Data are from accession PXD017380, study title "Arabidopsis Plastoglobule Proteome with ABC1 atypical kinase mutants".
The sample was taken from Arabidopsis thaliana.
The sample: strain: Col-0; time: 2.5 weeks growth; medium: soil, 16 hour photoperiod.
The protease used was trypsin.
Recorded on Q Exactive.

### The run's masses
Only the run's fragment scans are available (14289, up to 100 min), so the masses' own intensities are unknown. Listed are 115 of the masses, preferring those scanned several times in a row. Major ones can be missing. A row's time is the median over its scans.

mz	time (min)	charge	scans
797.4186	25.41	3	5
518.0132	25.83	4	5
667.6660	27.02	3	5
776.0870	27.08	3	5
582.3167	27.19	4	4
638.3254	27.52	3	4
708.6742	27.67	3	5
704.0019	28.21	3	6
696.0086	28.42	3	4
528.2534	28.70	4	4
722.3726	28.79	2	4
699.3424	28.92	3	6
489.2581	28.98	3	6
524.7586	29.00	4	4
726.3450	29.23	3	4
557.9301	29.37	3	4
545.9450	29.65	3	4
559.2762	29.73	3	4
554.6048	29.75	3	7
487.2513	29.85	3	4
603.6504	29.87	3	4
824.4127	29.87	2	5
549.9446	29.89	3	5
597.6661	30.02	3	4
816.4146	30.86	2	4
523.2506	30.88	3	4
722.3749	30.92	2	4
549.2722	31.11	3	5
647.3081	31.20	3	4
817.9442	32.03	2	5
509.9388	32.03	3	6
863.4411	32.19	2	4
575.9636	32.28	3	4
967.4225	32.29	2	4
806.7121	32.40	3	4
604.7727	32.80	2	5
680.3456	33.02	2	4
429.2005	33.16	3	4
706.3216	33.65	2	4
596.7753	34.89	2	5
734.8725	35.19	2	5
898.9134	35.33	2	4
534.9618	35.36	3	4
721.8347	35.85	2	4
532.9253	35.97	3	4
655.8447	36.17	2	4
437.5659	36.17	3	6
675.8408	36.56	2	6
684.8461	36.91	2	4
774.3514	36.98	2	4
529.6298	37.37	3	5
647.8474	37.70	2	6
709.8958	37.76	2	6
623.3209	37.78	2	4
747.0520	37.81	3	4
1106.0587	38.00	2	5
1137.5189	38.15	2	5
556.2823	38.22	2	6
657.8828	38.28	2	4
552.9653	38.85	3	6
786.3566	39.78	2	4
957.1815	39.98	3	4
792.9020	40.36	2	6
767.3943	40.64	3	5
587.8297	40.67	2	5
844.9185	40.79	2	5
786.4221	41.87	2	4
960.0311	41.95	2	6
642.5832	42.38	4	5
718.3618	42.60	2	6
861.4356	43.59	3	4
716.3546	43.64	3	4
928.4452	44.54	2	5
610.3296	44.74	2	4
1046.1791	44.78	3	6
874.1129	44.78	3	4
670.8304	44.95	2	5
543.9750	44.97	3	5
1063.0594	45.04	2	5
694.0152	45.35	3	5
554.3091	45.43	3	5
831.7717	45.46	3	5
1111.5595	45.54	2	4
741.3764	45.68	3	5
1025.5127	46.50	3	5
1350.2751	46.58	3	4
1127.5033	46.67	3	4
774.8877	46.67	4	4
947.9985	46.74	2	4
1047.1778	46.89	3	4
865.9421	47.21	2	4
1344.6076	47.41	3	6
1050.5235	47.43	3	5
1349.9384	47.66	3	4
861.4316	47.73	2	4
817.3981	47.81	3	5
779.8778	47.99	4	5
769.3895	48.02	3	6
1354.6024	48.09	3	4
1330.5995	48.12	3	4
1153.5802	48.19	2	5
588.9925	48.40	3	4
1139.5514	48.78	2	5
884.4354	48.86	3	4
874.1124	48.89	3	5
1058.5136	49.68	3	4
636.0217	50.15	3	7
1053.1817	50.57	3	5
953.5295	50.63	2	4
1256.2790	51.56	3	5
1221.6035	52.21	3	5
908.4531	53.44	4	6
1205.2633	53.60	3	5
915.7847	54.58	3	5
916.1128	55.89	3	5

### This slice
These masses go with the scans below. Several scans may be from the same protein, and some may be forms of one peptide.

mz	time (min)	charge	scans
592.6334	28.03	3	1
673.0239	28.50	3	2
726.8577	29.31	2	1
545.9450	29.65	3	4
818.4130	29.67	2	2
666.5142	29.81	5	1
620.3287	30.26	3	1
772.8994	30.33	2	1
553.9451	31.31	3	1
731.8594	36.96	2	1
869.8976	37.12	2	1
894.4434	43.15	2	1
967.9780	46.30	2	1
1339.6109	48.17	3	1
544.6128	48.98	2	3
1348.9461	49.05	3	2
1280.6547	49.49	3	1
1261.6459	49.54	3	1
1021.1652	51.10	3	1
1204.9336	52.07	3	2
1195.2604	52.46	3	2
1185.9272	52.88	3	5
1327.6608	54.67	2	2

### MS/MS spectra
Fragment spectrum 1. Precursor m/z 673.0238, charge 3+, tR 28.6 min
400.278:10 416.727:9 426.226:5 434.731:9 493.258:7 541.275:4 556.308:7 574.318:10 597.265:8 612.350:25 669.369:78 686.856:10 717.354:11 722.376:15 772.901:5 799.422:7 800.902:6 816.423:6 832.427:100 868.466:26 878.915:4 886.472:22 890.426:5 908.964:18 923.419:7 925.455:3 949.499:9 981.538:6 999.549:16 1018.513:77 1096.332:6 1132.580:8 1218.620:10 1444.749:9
Annotation: 416.727 y7^2+, 434.731 b8-H2O^2+, 556.308 b5-H2O, 574.318 b5, 612.350 y5, 669.369 y6, 722.376 y12^2+, 772.901 y13^2+, 799.422 b7, 816.423 y14^2+, 832.427 y7, 868.466 b8-H2O, 886.472 b8, 908.964 y15^2+, 949.499 y16-H2O^2+, 981.538 b9-H2O, 999.549 b9, 1018.513 y8, 1218.620 y10
Interpretation: TVK(+57.02)STPQSIWYGPDRPK
Probability correct: 0.85
Competing matches: another sequence or form 0.15
From: Chlorophyll a-b binding protein 2.2, chloroplastic (LHCB2.2, Q9S7J7) (or a close relative)

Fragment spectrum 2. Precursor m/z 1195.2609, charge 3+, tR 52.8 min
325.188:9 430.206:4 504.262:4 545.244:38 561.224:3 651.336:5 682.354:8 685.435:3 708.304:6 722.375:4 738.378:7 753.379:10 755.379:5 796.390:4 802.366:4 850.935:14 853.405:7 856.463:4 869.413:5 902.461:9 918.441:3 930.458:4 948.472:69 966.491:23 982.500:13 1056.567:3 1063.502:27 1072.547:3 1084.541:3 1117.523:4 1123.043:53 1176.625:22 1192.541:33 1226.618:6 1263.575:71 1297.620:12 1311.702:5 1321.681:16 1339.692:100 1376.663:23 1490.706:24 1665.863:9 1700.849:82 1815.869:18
Annotation: 325.188 int(PLN), 430.206 int(PGGAF), 651.336 y5, 722.375 y6, 738.378 b9, 930.458 y8-H2O, 948.472 y8, 966.491 b11, 1063.502 y9, 1123.043 y21^2+, 1176.625 b13, 1192.541 y10, 1263.575 y11, 1311.702 a14, 1321.681 b14-H2O, 1339.692 b14, 1376.663 y12, 1490.706 y13, 1700.849 y15, 1815.869 y16
Interpretation: IGGGPLGEGLDPLYPGGAFDPLNLAEDPEAFS(+27.99)ELK
Probability correct: 0.40
Competing matches: another sequence or form 0.60
From: Chlorophyll a-b binding protein 2.2, chloroplastic (LHCB2.2, Q9S7J7) (or a close relative), if the peptide is right

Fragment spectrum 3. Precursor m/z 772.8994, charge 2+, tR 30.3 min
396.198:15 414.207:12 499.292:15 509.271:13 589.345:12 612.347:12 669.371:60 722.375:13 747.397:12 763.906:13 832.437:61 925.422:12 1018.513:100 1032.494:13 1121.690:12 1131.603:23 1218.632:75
Against scan 1, this peptide measures about 472.27 Da lighter. Recurring here: that scan's y5, y6, y7, y8, y10 and y12^2+.
Annotation: 509.271 b5-H2O, 612.347 y5, 669.371 y6, 722.375 y12^2+, 832.437 y7, 1018.513 y8, 1131.603 y9, 1218.632 y10
Interpretation: TPQSIWYGPDRPK
Probability correct: 0.99
From: Chlorophyll a-b binding protein 2.2, chloroplastic (LHCB2.2, Q9S7J7) (or a close relative)

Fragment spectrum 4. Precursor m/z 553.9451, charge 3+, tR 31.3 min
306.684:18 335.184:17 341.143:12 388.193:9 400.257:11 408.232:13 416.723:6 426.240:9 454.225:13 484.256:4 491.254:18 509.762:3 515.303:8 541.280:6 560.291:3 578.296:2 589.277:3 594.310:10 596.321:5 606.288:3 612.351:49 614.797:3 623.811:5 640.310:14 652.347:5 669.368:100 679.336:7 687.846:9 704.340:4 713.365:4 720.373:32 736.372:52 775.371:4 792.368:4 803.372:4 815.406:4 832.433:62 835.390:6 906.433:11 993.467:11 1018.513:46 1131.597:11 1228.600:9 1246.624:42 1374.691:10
Relative to scan 3, this peptide measures about 115.03 Da heavier. The peaks in common include scan 3's y5, y6, y7, y8 and y9.
Annotation: 335.184 y6^2+, 416.723 y7^2+, 491.254 y12^3+, 509.762 y8^2+, 515.303 y4, 612.351 y5, 623.811 y10^2+, 640.310 int(PQS(+27.99)IW), 652.347 y6-NH3, 669.368 y6, 679.336 y11-NH3^2+, 687.846 y11^2+, 736.372 y12^2+, 803.372 int(PQS(+27.99)IWY), 815.406 y7-NH3, 832.433 y7, 1018.513 y8, 1131.597 y9, 1228.600 y10-H2O, 1246.624 y10, 1374.691 y11
Interpretation: STPQS(+27.99)IWYGPDRPK
Probability correct: 0.90
From: Chlorophyll a-b binding protein 2.2, chloroplastic (LHCB2.2, Q9S7J7) (or a close relative)

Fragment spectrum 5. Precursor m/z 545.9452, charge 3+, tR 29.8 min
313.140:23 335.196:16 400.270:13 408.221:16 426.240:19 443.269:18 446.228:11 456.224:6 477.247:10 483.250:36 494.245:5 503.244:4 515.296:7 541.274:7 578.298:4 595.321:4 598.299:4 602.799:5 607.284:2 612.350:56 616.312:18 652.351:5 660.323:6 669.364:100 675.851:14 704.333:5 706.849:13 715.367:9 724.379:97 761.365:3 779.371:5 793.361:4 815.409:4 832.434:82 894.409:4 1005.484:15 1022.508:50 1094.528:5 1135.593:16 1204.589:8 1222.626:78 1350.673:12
Against scan 4, the neutral mass is about 24.00 Da lighter. Recurring here: that scan's y4, y5, y6 and y7. Moved by the same mass, divided by the ion's charge: that scan's y10 to 1222.626, y11 to 1350.673, y11^2+ to 675.851, y12^2+ to 724.379, y12^3+ to 483.250.
Annotation: 400.270 y3, 426.240 int(PQSI), 483.250 y12^3+, 503.244 y8-NH3^2+, 515.296 y4, 595.321 y5-NH3, 612.350 y5, 616.312 int(PQSIW(+3.99)), 652.351 y6-NH3, 669.364 y6, 675.851 y11^2+, 715.367 y12-H2O^2+, 724.379 y12^2+, 779.371 int(PQSIW(+3.99)Y), 815.409 y7-NH3, 832.434 y7, 1005.484 y8-NH3, 1022.508 y8, 1135.593 y9, 1222.626 y10, 1350.673 y11
Interpretation: STPQSIW(+3.99)YGPDRPK
Probability correct: 0.90
From: Chlorophyll a-b binding protein 2.2, chloroplastic (LHCB2.2, Q9S7J7) (or a close relative)

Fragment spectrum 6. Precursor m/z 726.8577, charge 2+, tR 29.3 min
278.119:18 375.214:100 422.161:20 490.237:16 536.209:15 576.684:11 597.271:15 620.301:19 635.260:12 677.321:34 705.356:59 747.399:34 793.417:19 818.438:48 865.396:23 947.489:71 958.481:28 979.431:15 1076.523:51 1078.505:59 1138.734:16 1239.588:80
Annotation: 375.214 y3, 490.237 y4, 620.301 y10^2+, 635.260 b5, 677.321 y11^2+, 705.356 y6, 818.438 y7, 947.489 y8, 1076.523 y9, 1078.505 b9, 1239.588 y10
Interpretation: VNYEEISKDPMK
Probability correct: 0.99
From: ATP-dependent Clp protease proteolytic subunit 4, chloroplastic (CLPP4, Q94B60)

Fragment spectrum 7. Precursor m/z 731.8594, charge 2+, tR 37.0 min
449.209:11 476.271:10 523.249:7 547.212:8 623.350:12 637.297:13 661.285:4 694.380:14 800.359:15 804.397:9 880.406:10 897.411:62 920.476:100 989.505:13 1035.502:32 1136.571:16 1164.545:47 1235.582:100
Annotation: 476.271 y4, 661.285 int(PEAFSE), 694.380 y6, 920.476 y8, 1035.502 y9, 1164.545 y10, 1235.582 y11
Interpretation: NLAEDPEAFSELK
Probability correct: 0.99
From: Chlorophyll a-b binding protein 2.2, chloroplastic (LHCB2.2, Q9S7J7) (or a close relative)

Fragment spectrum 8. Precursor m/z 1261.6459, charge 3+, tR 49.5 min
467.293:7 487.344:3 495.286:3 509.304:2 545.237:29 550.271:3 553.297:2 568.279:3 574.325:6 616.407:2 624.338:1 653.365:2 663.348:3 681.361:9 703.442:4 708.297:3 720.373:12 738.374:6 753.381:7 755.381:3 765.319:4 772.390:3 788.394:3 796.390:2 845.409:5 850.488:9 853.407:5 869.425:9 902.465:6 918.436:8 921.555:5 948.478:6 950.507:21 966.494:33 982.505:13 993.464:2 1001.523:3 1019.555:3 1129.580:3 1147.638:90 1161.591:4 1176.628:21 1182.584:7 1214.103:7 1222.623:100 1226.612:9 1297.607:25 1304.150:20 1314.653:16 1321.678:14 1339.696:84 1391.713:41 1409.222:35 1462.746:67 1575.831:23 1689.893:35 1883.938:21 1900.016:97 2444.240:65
Annotation: 495.286 b6, 545.237 int(PGGAFD), 574.325 y10^2+, 616.407 y5, 653.365 a8, 663.348 b8-H2O, 681.361 b8, 703.442 y6, 720.373 b9-H2O, 738.374 b9, 921.555 y8, 948.478 b11-H2O, 950.507 y17^2+, 966.494 b11, 1147.638 y10, 1176.628 b13, 1214.103 y23-NH3^2+, 1222.623 y23^2+, 1304.150 y24^2+, 1321.678 b14-H2O, 1339.696 b14, 1391.713 y12, 1409.222 y26^2+, 1462.746 y13, 1575.831 y14, 1689.893 y15, 1883.938 b20, 1900.016 y17, 2444.240 y23
Interpretation: IGGGPLGEGLDPLYPGGAFDPLNLAEDPEAFSELKVK
Probability correct: 0.90
From: Chlorophyll a-b binding protein 2.2, chloroplastic (LHCB2.2, Q9S7J7) (or a close relative)

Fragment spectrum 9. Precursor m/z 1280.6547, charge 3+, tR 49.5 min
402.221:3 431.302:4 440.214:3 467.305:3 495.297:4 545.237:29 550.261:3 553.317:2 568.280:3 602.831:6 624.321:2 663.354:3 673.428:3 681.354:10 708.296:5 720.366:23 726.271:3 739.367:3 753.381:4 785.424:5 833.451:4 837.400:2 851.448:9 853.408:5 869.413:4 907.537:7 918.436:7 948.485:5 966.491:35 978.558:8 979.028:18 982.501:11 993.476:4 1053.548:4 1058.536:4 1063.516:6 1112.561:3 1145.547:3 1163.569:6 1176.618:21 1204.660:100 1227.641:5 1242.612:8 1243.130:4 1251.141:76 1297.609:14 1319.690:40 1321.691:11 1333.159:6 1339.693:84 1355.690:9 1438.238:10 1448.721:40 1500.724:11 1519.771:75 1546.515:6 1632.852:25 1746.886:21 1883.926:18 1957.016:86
Annotation: 431.302 y3, 440.214 int(DPLN), 495.297 b6, 545.237 int(PGGAFD), 602.831 y10^2+, 663.354 b8-H2O, 673.428 y5, 681.354 b8, 720.366 b9-H2O, 833.451 b10-H2O, 851.448 b10, 907.537 y7, 948.485 b11-H2O, 966.491 b11, 978.558 y8, 979.028 y17^2+, 1176.618 b13, 1204.660 y10, 1242.612 y23-NH3^2+, 1251.141 y23^2+, 1319.690 y11, 1321.691 b14-H2O, 1339.693 b14, 1448.721 y12, 1519.771 y13, 1632.852 y14, 1746.886 y15, 1883.926 b20, 1957.016 y17
Interpretation: IGGGPLGEGLDPLYPGGAFDPLNLAEDPEAFSELK(+57.02)VK
Probability correct: 0.35
Competing matches: another sequence or form 0.65
From: Chlorophyll a-b binding protein 2.2, chloroplastic (LHCB2.2, Q9S7J7) (or a close relative), if the peptide is right

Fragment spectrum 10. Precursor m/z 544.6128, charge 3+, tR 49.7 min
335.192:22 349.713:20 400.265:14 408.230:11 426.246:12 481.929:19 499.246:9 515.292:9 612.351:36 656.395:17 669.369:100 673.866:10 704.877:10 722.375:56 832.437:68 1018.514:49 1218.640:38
Against scan 5, this peptide measures about 4.00 Da lighter. The peaks in common include that scan's y3, y4, y5, y6 and y7. Moved by the same mass, divided by the ion's charge: that scan's y8 to 1018.514, y10 to 1218.640, y12^2+ to 722.375.
Annotation: 335.192 y6^2+, 400.265 y3, 515.292 y4, 612.351 y5, 669.369 y6, 722.375 y12^2+, 832.437 y7, 1018.514 y8, 1218.640 y10
Interpretation: STPQSIWYGPDRPK
Probability correct: 0.99
From: Chlorophyll a-b binding protein 2.2, chloroplastic (LHCB2.2, Q9S7J7) (or a close relative)

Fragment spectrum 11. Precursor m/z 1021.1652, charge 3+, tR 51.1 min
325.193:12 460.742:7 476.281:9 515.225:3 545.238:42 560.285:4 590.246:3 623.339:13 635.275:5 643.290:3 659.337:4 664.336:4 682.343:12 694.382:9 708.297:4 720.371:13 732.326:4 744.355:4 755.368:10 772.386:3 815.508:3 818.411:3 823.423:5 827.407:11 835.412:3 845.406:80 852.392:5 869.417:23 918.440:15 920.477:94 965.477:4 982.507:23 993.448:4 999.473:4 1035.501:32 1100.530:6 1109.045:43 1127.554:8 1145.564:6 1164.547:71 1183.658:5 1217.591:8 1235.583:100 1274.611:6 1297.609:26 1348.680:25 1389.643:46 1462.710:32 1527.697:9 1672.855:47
Against scan 7, this peptide measures about 1598.77 Da heavier. Recurring here: scan 7's y6, y8, y9, y10 and y11.
Annotation: 460.742 y8^2+, 545.238 int(PGGAFD), 623.339 y5, 664.336 b7-H2O, 682.343 b7, 694.382 y6, 823.423 y7, 845.406 b8, 920.477 y8, 999.473 b10, 1035.501 y9, 1100.530 y21-NH3^2+, 1109.045 y21^2+, 1164.547 y10, 1235.583 y11, 1274.611 b13, 1348.680 y12, 1389.643 b14, 1462.710 y13, 1672.855 y15
Interpretation: GEGLDPLYPGGAFDPLNLAEDPEAFSELK
Probability correct: 0.99
From: Chlorophyll a-b binding protein 2.2, chloroplastic (LHCB2.2, Q9S7J7) (or a close relative)

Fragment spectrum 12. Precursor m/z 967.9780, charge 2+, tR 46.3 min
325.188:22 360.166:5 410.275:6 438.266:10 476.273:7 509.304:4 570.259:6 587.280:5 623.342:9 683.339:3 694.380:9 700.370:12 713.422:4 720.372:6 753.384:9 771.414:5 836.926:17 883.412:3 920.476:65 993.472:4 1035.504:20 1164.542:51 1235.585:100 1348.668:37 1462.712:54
Against scan 7, this peptide measures about 472.24 Da heavier. The peaks in common include that scan's y4, y6, y8, y9, y10 and y11.
Annotation: 325.188 int(PLN), 476.273 y4, 570.259 b5-NH3, 587.280 b5, 623.342 y5, 683.339 b6-NH3, 694.380 y6, 700.370 b6, 771.414 b7, 836.926 y15^2+, 920.476 y8, 1035.504 y9, 1164.542 y10, 1235.585 y11, 1348.668 y12, 1462.712 y13
Interpretation: FDPLNLAEDPEAFSELK
Probability correct: 0.99
From: Chlorophyll a-b binding protein 2.2, chloroplastic (LHCB2.2, Q9S7J7) (or a close relative)

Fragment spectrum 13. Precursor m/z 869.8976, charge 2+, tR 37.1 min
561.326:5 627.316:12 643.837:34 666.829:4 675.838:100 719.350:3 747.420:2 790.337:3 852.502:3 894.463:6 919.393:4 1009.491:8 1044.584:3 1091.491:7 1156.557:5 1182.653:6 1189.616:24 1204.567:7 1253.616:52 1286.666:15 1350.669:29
Annotation: 561.326 y5, 627.316 y11^2+, 643.837 y12-CH4SO^2+, 666.829 y12-H2O^2+, 675.838 y12^2+, 719.350 y13^2+, 747.420 y7, 894.463 y8, 1009.491 y9, 1156.557 y10, 1189.616 y11-CH4SO, 1253.616 y11, 1286.666 y12-CH4SO, 1350.669 y12
Interpretation: ADDSPPFDM(+15.99)SVETALK
Probability correct: 0.99
From: Protein CHAPERONE-LIKE PROTEIN OF POR1, chloroplastic (AN1_LOCUS8468, A0A654EUN3)

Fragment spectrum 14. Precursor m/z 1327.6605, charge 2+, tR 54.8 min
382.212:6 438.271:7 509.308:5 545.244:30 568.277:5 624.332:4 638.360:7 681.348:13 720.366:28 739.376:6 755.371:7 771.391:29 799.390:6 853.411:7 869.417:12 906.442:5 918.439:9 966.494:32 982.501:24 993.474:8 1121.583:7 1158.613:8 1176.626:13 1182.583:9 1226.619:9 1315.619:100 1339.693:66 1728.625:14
Against scan 8, this peptide measures about 1128.61 Da lighter. Shared peaks include scan 8's b11, b13 and b14. Shifted by that mass: that scan's y17 to 771.391 (y7 here), y23 to 1315.619 (y13 here).
Annotation: 382.212 b5, 438.271 int(PLNL), 509.308 int(PLNLA), 720.366 b9-H2O, 771.391 y7, 966.494 b11, 1158.613 b13-H2O, 1176.626 b13, 1315.619 y13, 1339.693 b14
Interpretation: IGGGPLGEGLDPLYPGGAFDPLNLAED
Probability correct: 0.60
Competing matches: another sequence or form 0.40
From: Chlorophyll a-b binding protein 2.2, chloroplastic (LHCB2.2, Q9S7J7) (or a close relative), if the peptide is right

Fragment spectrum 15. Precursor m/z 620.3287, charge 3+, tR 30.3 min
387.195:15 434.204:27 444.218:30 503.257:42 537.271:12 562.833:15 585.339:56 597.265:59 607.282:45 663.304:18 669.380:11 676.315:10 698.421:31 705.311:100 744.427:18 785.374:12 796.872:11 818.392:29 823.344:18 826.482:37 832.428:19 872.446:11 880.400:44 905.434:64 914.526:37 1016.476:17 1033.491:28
Annotation: 444.218 y8-H2O^2+, 503.257 y4, 585.339 b5, 698.421 b6, 705.311 y6, 818.392 y7, 826.482 b7, 905.434 y8, 1016.476 y9-NH3, 1033.491 y9
Interpretation: K(+14.02)QISNLQQSISDAEQR
Probability correct: 0.35
Competing matches: another sequence or form 0.65
From: Keratin, type II cytoskeletal 1 (KRT1, P04264, Homo sapiens) (or a close relative), a common contaminant, if the peptide is right

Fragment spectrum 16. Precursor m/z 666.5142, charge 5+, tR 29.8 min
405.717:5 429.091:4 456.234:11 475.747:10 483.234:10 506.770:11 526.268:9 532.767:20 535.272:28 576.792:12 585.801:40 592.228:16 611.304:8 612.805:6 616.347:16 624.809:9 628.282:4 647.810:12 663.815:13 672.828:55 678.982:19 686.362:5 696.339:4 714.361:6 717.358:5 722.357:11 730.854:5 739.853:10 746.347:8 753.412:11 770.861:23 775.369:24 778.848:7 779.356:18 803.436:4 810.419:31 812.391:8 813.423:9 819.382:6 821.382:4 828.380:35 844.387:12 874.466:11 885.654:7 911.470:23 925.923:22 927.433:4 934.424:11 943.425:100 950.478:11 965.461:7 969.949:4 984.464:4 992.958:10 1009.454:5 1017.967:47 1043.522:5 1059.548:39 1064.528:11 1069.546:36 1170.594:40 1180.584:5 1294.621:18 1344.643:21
Annotation: 405.717 y7^2+, 456.234 y8^2+, 506.770 y9^2+, 526.268 y10-H2O^2+, 535.272 y10^2+, 576.792 y11-H2O^2+, 585.801 y11^2+, 592.228 int(PSYED), 616.347 y5, 647.810 b12^2+, 663.815 y12-H2O^2+, 672.828 y12^2+, 678.982 y18^3+, 696.339 b13^2+, 722.357 y13^2+, 730.854 b14-H2O^2+, 739.853 b14^2+, 753.412 y6, 770.861 y14-H2O^2+, 810.419 y7, 812.391 b15-H2O^2+, 821.382 b15^2+, 844.387 y15^2+, 911.470 y8, 925.923 y16^2+, 934.424 b17-H2O^2+, 943.425 b17^2+, 992.958 b18^2+, 1009.454 y18-NH3^2+, 1017.967 y18^2+, 1043.522 b10, 1069.546 y10, 1170.594 y11, 1180.584 b11, 1294.621 b12, 1344.643 y12
Interpretation: TEVGYSHGIVHNPSYEDVC(+71.04)TGTTGHNEVVR
Probability correct: 0.90
From: Peptide methionine sulfoxide reductase A4, chloroplastic (MSR4, P54150)

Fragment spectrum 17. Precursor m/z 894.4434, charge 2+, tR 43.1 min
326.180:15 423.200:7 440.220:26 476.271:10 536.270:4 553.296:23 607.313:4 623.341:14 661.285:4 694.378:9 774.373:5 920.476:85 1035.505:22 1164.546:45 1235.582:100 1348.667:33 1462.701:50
Against scan 12, this peptide measures about 147.07 Da lighter. Recurring here: scan 12's y5, y6, y8, y9, y10, y11, y12 and y13. Moved by the same mass: that scan's b5 to 440.220 (b4 here), b6 to 553.296 (b5 here).
Annotation: 440.220 b4, 476.271 y4, 536.270 b5-NH3, 553.296 b5, 607.313 b6-NH3, 623.341 y5, 661.285 int(PEAFSE), 694.378 y6, 920.476 y8, 1035.505 y9, 1164.546 y10, 1235.582 y11, 1348.667 y12, 1462.701 y13
Interpretation: DPLNLAEDPEAFSELK
Probability correct: 0.99
From: Chlorophyll a-b binding protein 2.2, chloroplastic (LHCB2.2, Q9S7J7) (or a close relative)

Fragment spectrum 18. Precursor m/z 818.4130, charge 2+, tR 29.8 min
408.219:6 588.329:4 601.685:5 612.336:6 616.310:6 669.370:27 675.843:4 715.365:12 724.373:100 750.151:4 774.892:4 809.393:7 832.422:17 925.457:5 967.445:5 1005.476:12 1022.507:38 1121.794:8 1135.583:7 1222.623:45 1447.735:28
The same neutral mass as scan 5, in a different charge state and at about the same time. Recurring here: scan 5's y5, y6, y7, y8, y9, y10, y11^2+ and y12^2+.
Annotation: 612.336 y5, 616.310 int(PQSIW(+3.99)), 669.370 y6, 675.843 y11^2+, 715.365 y12-H2O^2+, 724.373 y12^2+, 774.892 y13^2+, 809.393 p-H2O^2+, 832.422 y7, 967.445 b8, 1005.476 y8-NH3, 1022.507 y8, 1135.583 y9, 1222.623 y10, 1447.735 y12
Interpretation: STPQSIW(+3.99)YGPDRPK
Probability correct: 0.90
From: Chlorophyll a-b binding protein 2.2, chloroplastic (LHCB2.2, Q9S7J7) (or a close relative)

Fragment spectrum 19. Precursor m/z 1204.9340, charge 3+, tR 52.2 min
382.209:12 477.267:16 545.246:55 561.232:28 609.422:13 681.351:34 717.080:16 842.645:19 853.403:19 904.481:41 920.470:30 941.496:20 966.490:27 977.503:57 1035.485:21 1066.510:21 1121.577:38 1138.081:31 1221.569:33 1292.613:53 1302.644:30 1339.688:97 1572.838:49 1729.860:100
Annotation: 382.209 b5, 681.351 b8, 920.470 y8, 966.490 b11, 1035.485 y9, 1221.569 y10, 1292.613 y11, 1339.688 b14, 1729.860 y15
Interpretation: IGGGPLGEGLDPLYPGGAFDPLNLAE(+57.02)DPEAFSELK
Probability correct: 0.30
Competing matches: another sequence or form 0.70
From: Chlorophyll a-b binding protein 2.2, chloroplastic (LHCB2.2, Q9S7J7) (or a close relative), if the peptide is right

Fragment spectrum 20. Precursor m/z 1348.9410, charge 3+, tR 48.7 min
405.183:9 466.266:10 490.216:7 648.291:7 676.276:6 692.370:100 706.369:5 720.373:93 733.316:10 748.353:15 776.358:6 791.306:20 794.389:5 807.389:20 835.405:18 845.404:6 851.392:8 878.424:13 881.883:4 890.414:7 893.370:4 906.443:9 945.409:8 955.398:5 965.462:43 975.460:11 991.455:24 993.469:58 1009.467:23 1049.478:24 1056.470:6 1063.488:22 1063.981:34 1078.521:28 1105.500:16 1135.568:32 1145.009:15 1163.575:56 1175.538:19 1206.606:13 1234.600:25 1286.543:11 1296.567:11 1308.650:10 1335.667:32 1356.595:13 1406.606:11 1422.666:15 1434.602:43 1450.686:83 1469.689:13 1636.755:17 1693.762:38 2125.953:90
Annotation: 466.266 y4, 676.276 int(PGDYGW), 692.370 y6, 776.358 b7-H2O, 807.389 y7, 878.424 y8, 890.414 b8-H2O, 965.462 y9, 991.455 b9-H2O, 1009.467 b9, 1063.488 y20^2+, 1063.981 y20^2+ 13C, 1078.521 y10, 1135.568 y11, 1145.009 y21^2+, 1175.538 b11-H2O, 1206.606 y12, 1335.667 y13, 1356.595 b12, 1450.686 y14, 1469.689 b13, 1636.755 y15, 1693.762 y16, 2125.953 y20
Interpretation: YLGPFSENTPSYLTGEYPGDYGWDT(+27.99)AGLSADPETFAK
Probability correct: 0.25
Competing matches: YLGPFSENTPSYLTGEYPGDYGWDTAGLS(+27.99)ADPETFAK 0.15; another sequence or form 0.60
From: Chlorophyll a-b binding protein 2.2, chloroplastic (LHCB2.2, Q9S7J7) (or a close relative), if the peptide is right

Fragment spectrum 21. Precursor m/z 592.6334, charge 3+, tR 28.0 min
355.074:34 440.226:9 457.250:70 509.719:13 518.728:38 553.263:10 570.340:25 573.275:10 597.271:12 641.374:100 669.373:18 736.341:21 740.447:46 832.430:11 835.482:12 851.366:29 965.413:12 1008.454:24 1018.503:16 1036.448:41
Annotation: 440.226 y5-NH3, 457.250 y5, 509.719 b11-H2O^2+, 518.728 b11^2+, 570.340 y6, 573.275 b7, 641.374 y7, 736.341 b8, 740.447 y8, 851.366 b9, 965.413 b10, 1008.454 a11, 1036.448 b11
Interpretation: GRGGSTGYDNAVALPAGGR
Probability correct: 0.90
From: Oxygen-evolving enhancer protein 1-1, chloroplastic (PSBO1, P23321) (or a close relative)

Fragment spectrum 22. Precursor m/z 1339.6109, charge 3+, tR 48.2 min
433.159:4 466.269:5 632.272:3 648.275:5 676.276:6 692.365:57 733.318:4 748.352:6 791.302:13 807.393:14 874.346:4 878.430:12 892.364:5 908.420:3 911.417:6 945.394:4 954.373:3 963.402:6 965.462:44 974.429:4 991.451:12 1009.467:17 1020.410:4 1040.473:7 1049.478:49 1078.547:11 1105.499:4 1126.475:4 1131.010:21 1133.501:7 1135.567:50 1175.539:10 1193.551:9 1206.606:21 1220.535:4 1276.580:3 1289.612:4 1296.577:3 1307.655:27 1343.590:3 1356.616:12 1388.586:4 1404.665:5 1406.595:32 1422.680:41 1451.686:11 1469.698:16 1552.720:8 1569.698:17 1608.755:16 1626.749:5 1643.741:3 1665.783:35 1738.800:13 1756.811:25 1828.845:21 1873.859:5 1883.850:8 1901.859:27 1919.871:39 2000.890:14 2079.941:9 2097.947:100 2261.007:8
Annotation: 466.269 y4, 676.276 int(PGDYGW), 692.365 y6, 807.393 y7, 878.430 y8, 908.420 b8, 965.462 y9, 991.451 b9-H2O, 1009.467 b9, 1040.473 y20-H2O^2+, 1049.478 y20^2+, 1078.547 y10, 1131.010 y21^2+, 1135.567 y11, 1175.539 b11-H2O, 1193.551 b11, 1206.606 y12, 1307.655 y13, 1356.616 b12, 1404.665 y14-H2O, 1422.680 y14, 1451.686 b13-H2O, 1469.698 b13, 1608.755 y15, 1665.783 y16, 1738.800 b16-H2O, 1756.811 b16, 1828.845 y17, 1901.859 b17-H2O, 1919.871 b17, 2000.890 y19, 2079.941 y20-H2O, 2097.947 y20, 2261.007 y21
Interpretation: YLGPFSENTPSYLTGEYPGDYGWDTAGLSADPETFAK
Probability correct: 0.99
From: Chlorophyll a-b binding protein 2.2, chloroplastic (LHCB2.2, Q9S7J7) (or a close relative)

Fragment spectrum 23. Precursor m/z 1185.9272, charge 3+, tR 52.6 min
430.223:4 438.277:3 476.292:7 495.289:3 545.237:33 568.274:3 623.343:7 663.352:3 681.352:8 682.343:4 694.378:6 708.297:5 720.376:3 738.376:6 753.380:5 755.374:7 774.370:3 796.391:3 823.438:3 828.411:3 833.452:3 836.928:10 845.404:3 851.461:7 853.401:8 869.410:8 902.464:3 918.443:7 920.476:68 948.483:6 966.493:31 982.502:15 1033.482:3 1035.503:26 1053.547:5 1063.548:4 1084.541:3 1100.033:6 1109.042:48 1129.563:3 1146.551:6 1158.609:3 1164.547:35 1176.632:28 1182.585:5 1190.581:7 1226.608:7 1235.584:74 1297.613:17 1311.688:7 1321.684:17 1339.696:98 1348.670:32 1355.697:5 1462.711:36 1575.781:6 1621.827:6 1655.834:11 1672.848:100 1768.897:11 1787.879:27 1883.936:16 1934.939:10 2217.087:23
Against scan 8, the neutral mass is about 227.16 Da lighter. Recurring here: that scan's b6, b9, b11, b13, b14 and b20. Moved by the same mass: scan 8's y10 to 920.476 (y8 here), y12 to 1164.547 (y10 here), y13 to 1235.584 (y11 here), y14 to 1348.670 (y12 here), y15 to 1462.711 (y13 here).
Annotation: 495.289 b6, 545.237 int(PGGAFD), 623.343 y5, 663.352 b8-H2O, 694.378 y6, 720.376 b9-H2O, 738.376 b9, 828.411 y15-NH3^2+, 833.452 b10-H2O, 836.928 y15^2+, 851.461 b10, 902.464 y8-H2O, 920.476 y8, 948.483 b11-H2O, 966.493 b11, 1035.503 y9, 1063.548 b12, 1100.033 y21-H2O^2+, 1109.042 y21^2+, 1158.609 b13-H2O, 1164.547 y10, 1176.632 b13, 1190.581 y22^2+, 1235.584 y11, 1321.684 b14-H2O, 1339.696 b14, 1348.670 y12, 1462.711 y13, 1621.827 b18, 1655.834 y15-NH3, 1672.848 y15, 1768.897 b19, 1787.879 y16, 1883.936 b20, 1934.939 y17, 2217.087 y21
Interpretation: IGGGPLGEGLDPLYPGGAFDPLNLAEDPEAFSELK
Probability correct: 0.99
From: Chlorophyll a-b binding protein 2.2, chloroplastic (LHCB2.2, Q9S7J7) (or a close relative)

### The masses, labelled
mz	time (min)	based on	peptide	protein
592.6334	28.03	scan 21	GRGGSTGYDNAVALPAGGR	PSBO1 (or a close relative)
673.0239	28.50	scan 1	TVK(+57.02)STPQSIWYGPDRPK	LHCB2.2 (or a close relative)
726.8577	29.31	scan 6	VNYEEISKDPMK	CLPP4
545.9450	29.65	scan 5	STPQSIW(+3.99)YGPDRPK	LHCB2.2 (or a close relative)
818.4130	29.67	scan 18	STPQSIW(+3.99)YGPDRPK	LHCB2.2 (or a close relative)
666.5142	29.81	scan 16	TEVGYSHGIVHNPSYEDVC(+71.04)TGTTGHNEVVR	MSR4
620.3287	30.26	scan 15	K(+14.02)QISNLQQSISDAEQR (only a guess)	KRT1 of Homo sapiens (or a close relative), a contaminant, if the peptide is right
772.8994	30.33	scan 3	TPQSIWYGPDRPK	LHCB2.2 (or a close relative)
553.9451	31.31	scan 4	STPQS(+27.99)IWYGPDRPK	LHCB2.2 (or a close relative)
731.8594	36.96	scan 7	NLAEDPEAFSELK	LHCB2.2 (or a close relative)
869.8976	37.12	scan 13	ADDSPPFDM(+15.99)SVETALK	Protein CHAPERONE-LIKE PROTEIN OF POR1, chloroplastic (A0A654EUN3)
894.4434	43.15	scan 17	DPLNLAEDPEAFSELK	LHCB2.2 (or a close relative)
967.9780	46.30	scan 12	FDPLNLAEDPEAFSELK	LHCB2.2 (or a close relative)
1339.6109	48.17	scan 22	YLGPFSENTPSYLTGEYPGDYGWDTAGLSADPETFAK	LHCB2.2 (or a close relative)
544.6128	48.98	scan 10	STPQSIWYGPDRPK	LHCB2.2 (or a close relative)
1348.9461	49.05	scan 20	YLGPFSENTPSYLTGEYPGDYGWDT(+27.99)AGLSADPETFAK (only a guess)	LHCB2.2 (or a close relative), if the peptide is right
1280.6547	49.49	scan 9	IGGGPLGEGLDPLYPGGAFDPLNLAEDPEAFSELK(+57.02)VK (only a guess)	LHCB2.2 (or a close relative), if the peptide is right
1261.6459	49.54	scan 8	IGGGPLGEGLDPLYPGGAFDPLNLAEDPEAFSELKVK	LHCB2.2 (or a close relative)
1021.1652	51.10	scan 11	GEGLDPLYPGGAFDPLNLAEDPEAFSELK	LHCB2.2 (or a close relative)
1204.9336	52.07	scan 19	IGGGPLGEGLDPLYPGGAFDPLNLAE(+57.02)DPEAFSELK (only a guess)	LHCB2.2 (or a close relative), if the peptide is right
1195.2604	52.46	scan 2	IGGGPLGEGLDPLYPGGAFDPLNLAEDPEAFS(+27.99)ELK (only a guess)	LHCB2.2 (or a close relative), if the peptide is right
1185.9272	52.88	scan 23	IGGGPLGEGLDPLYPGGAFDPLNLAEDPEAFSELK	LHCB2.2 (or a close relative)
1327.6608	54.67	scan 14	IGGGPLGEGLDPLYPGGAFDPLNLAED (uncertain)	LHCB2.2 (or a close relative), if the peptide is right

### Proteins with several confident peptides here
- Scans 1, 3, 4, 5, 7, 8, 10, 11, 12, 17, 18, 22 and 23: 10 peptides of Chlorophyll a-b binding protein 2.2, chloroplastic (LHCB2.2, Q9S7J7). These scans cover residues 40-93 and 176-212 of its 265 residues. Each could also come from a close relative. Scans 2, 9, 14, 19 and 20 may belong here too.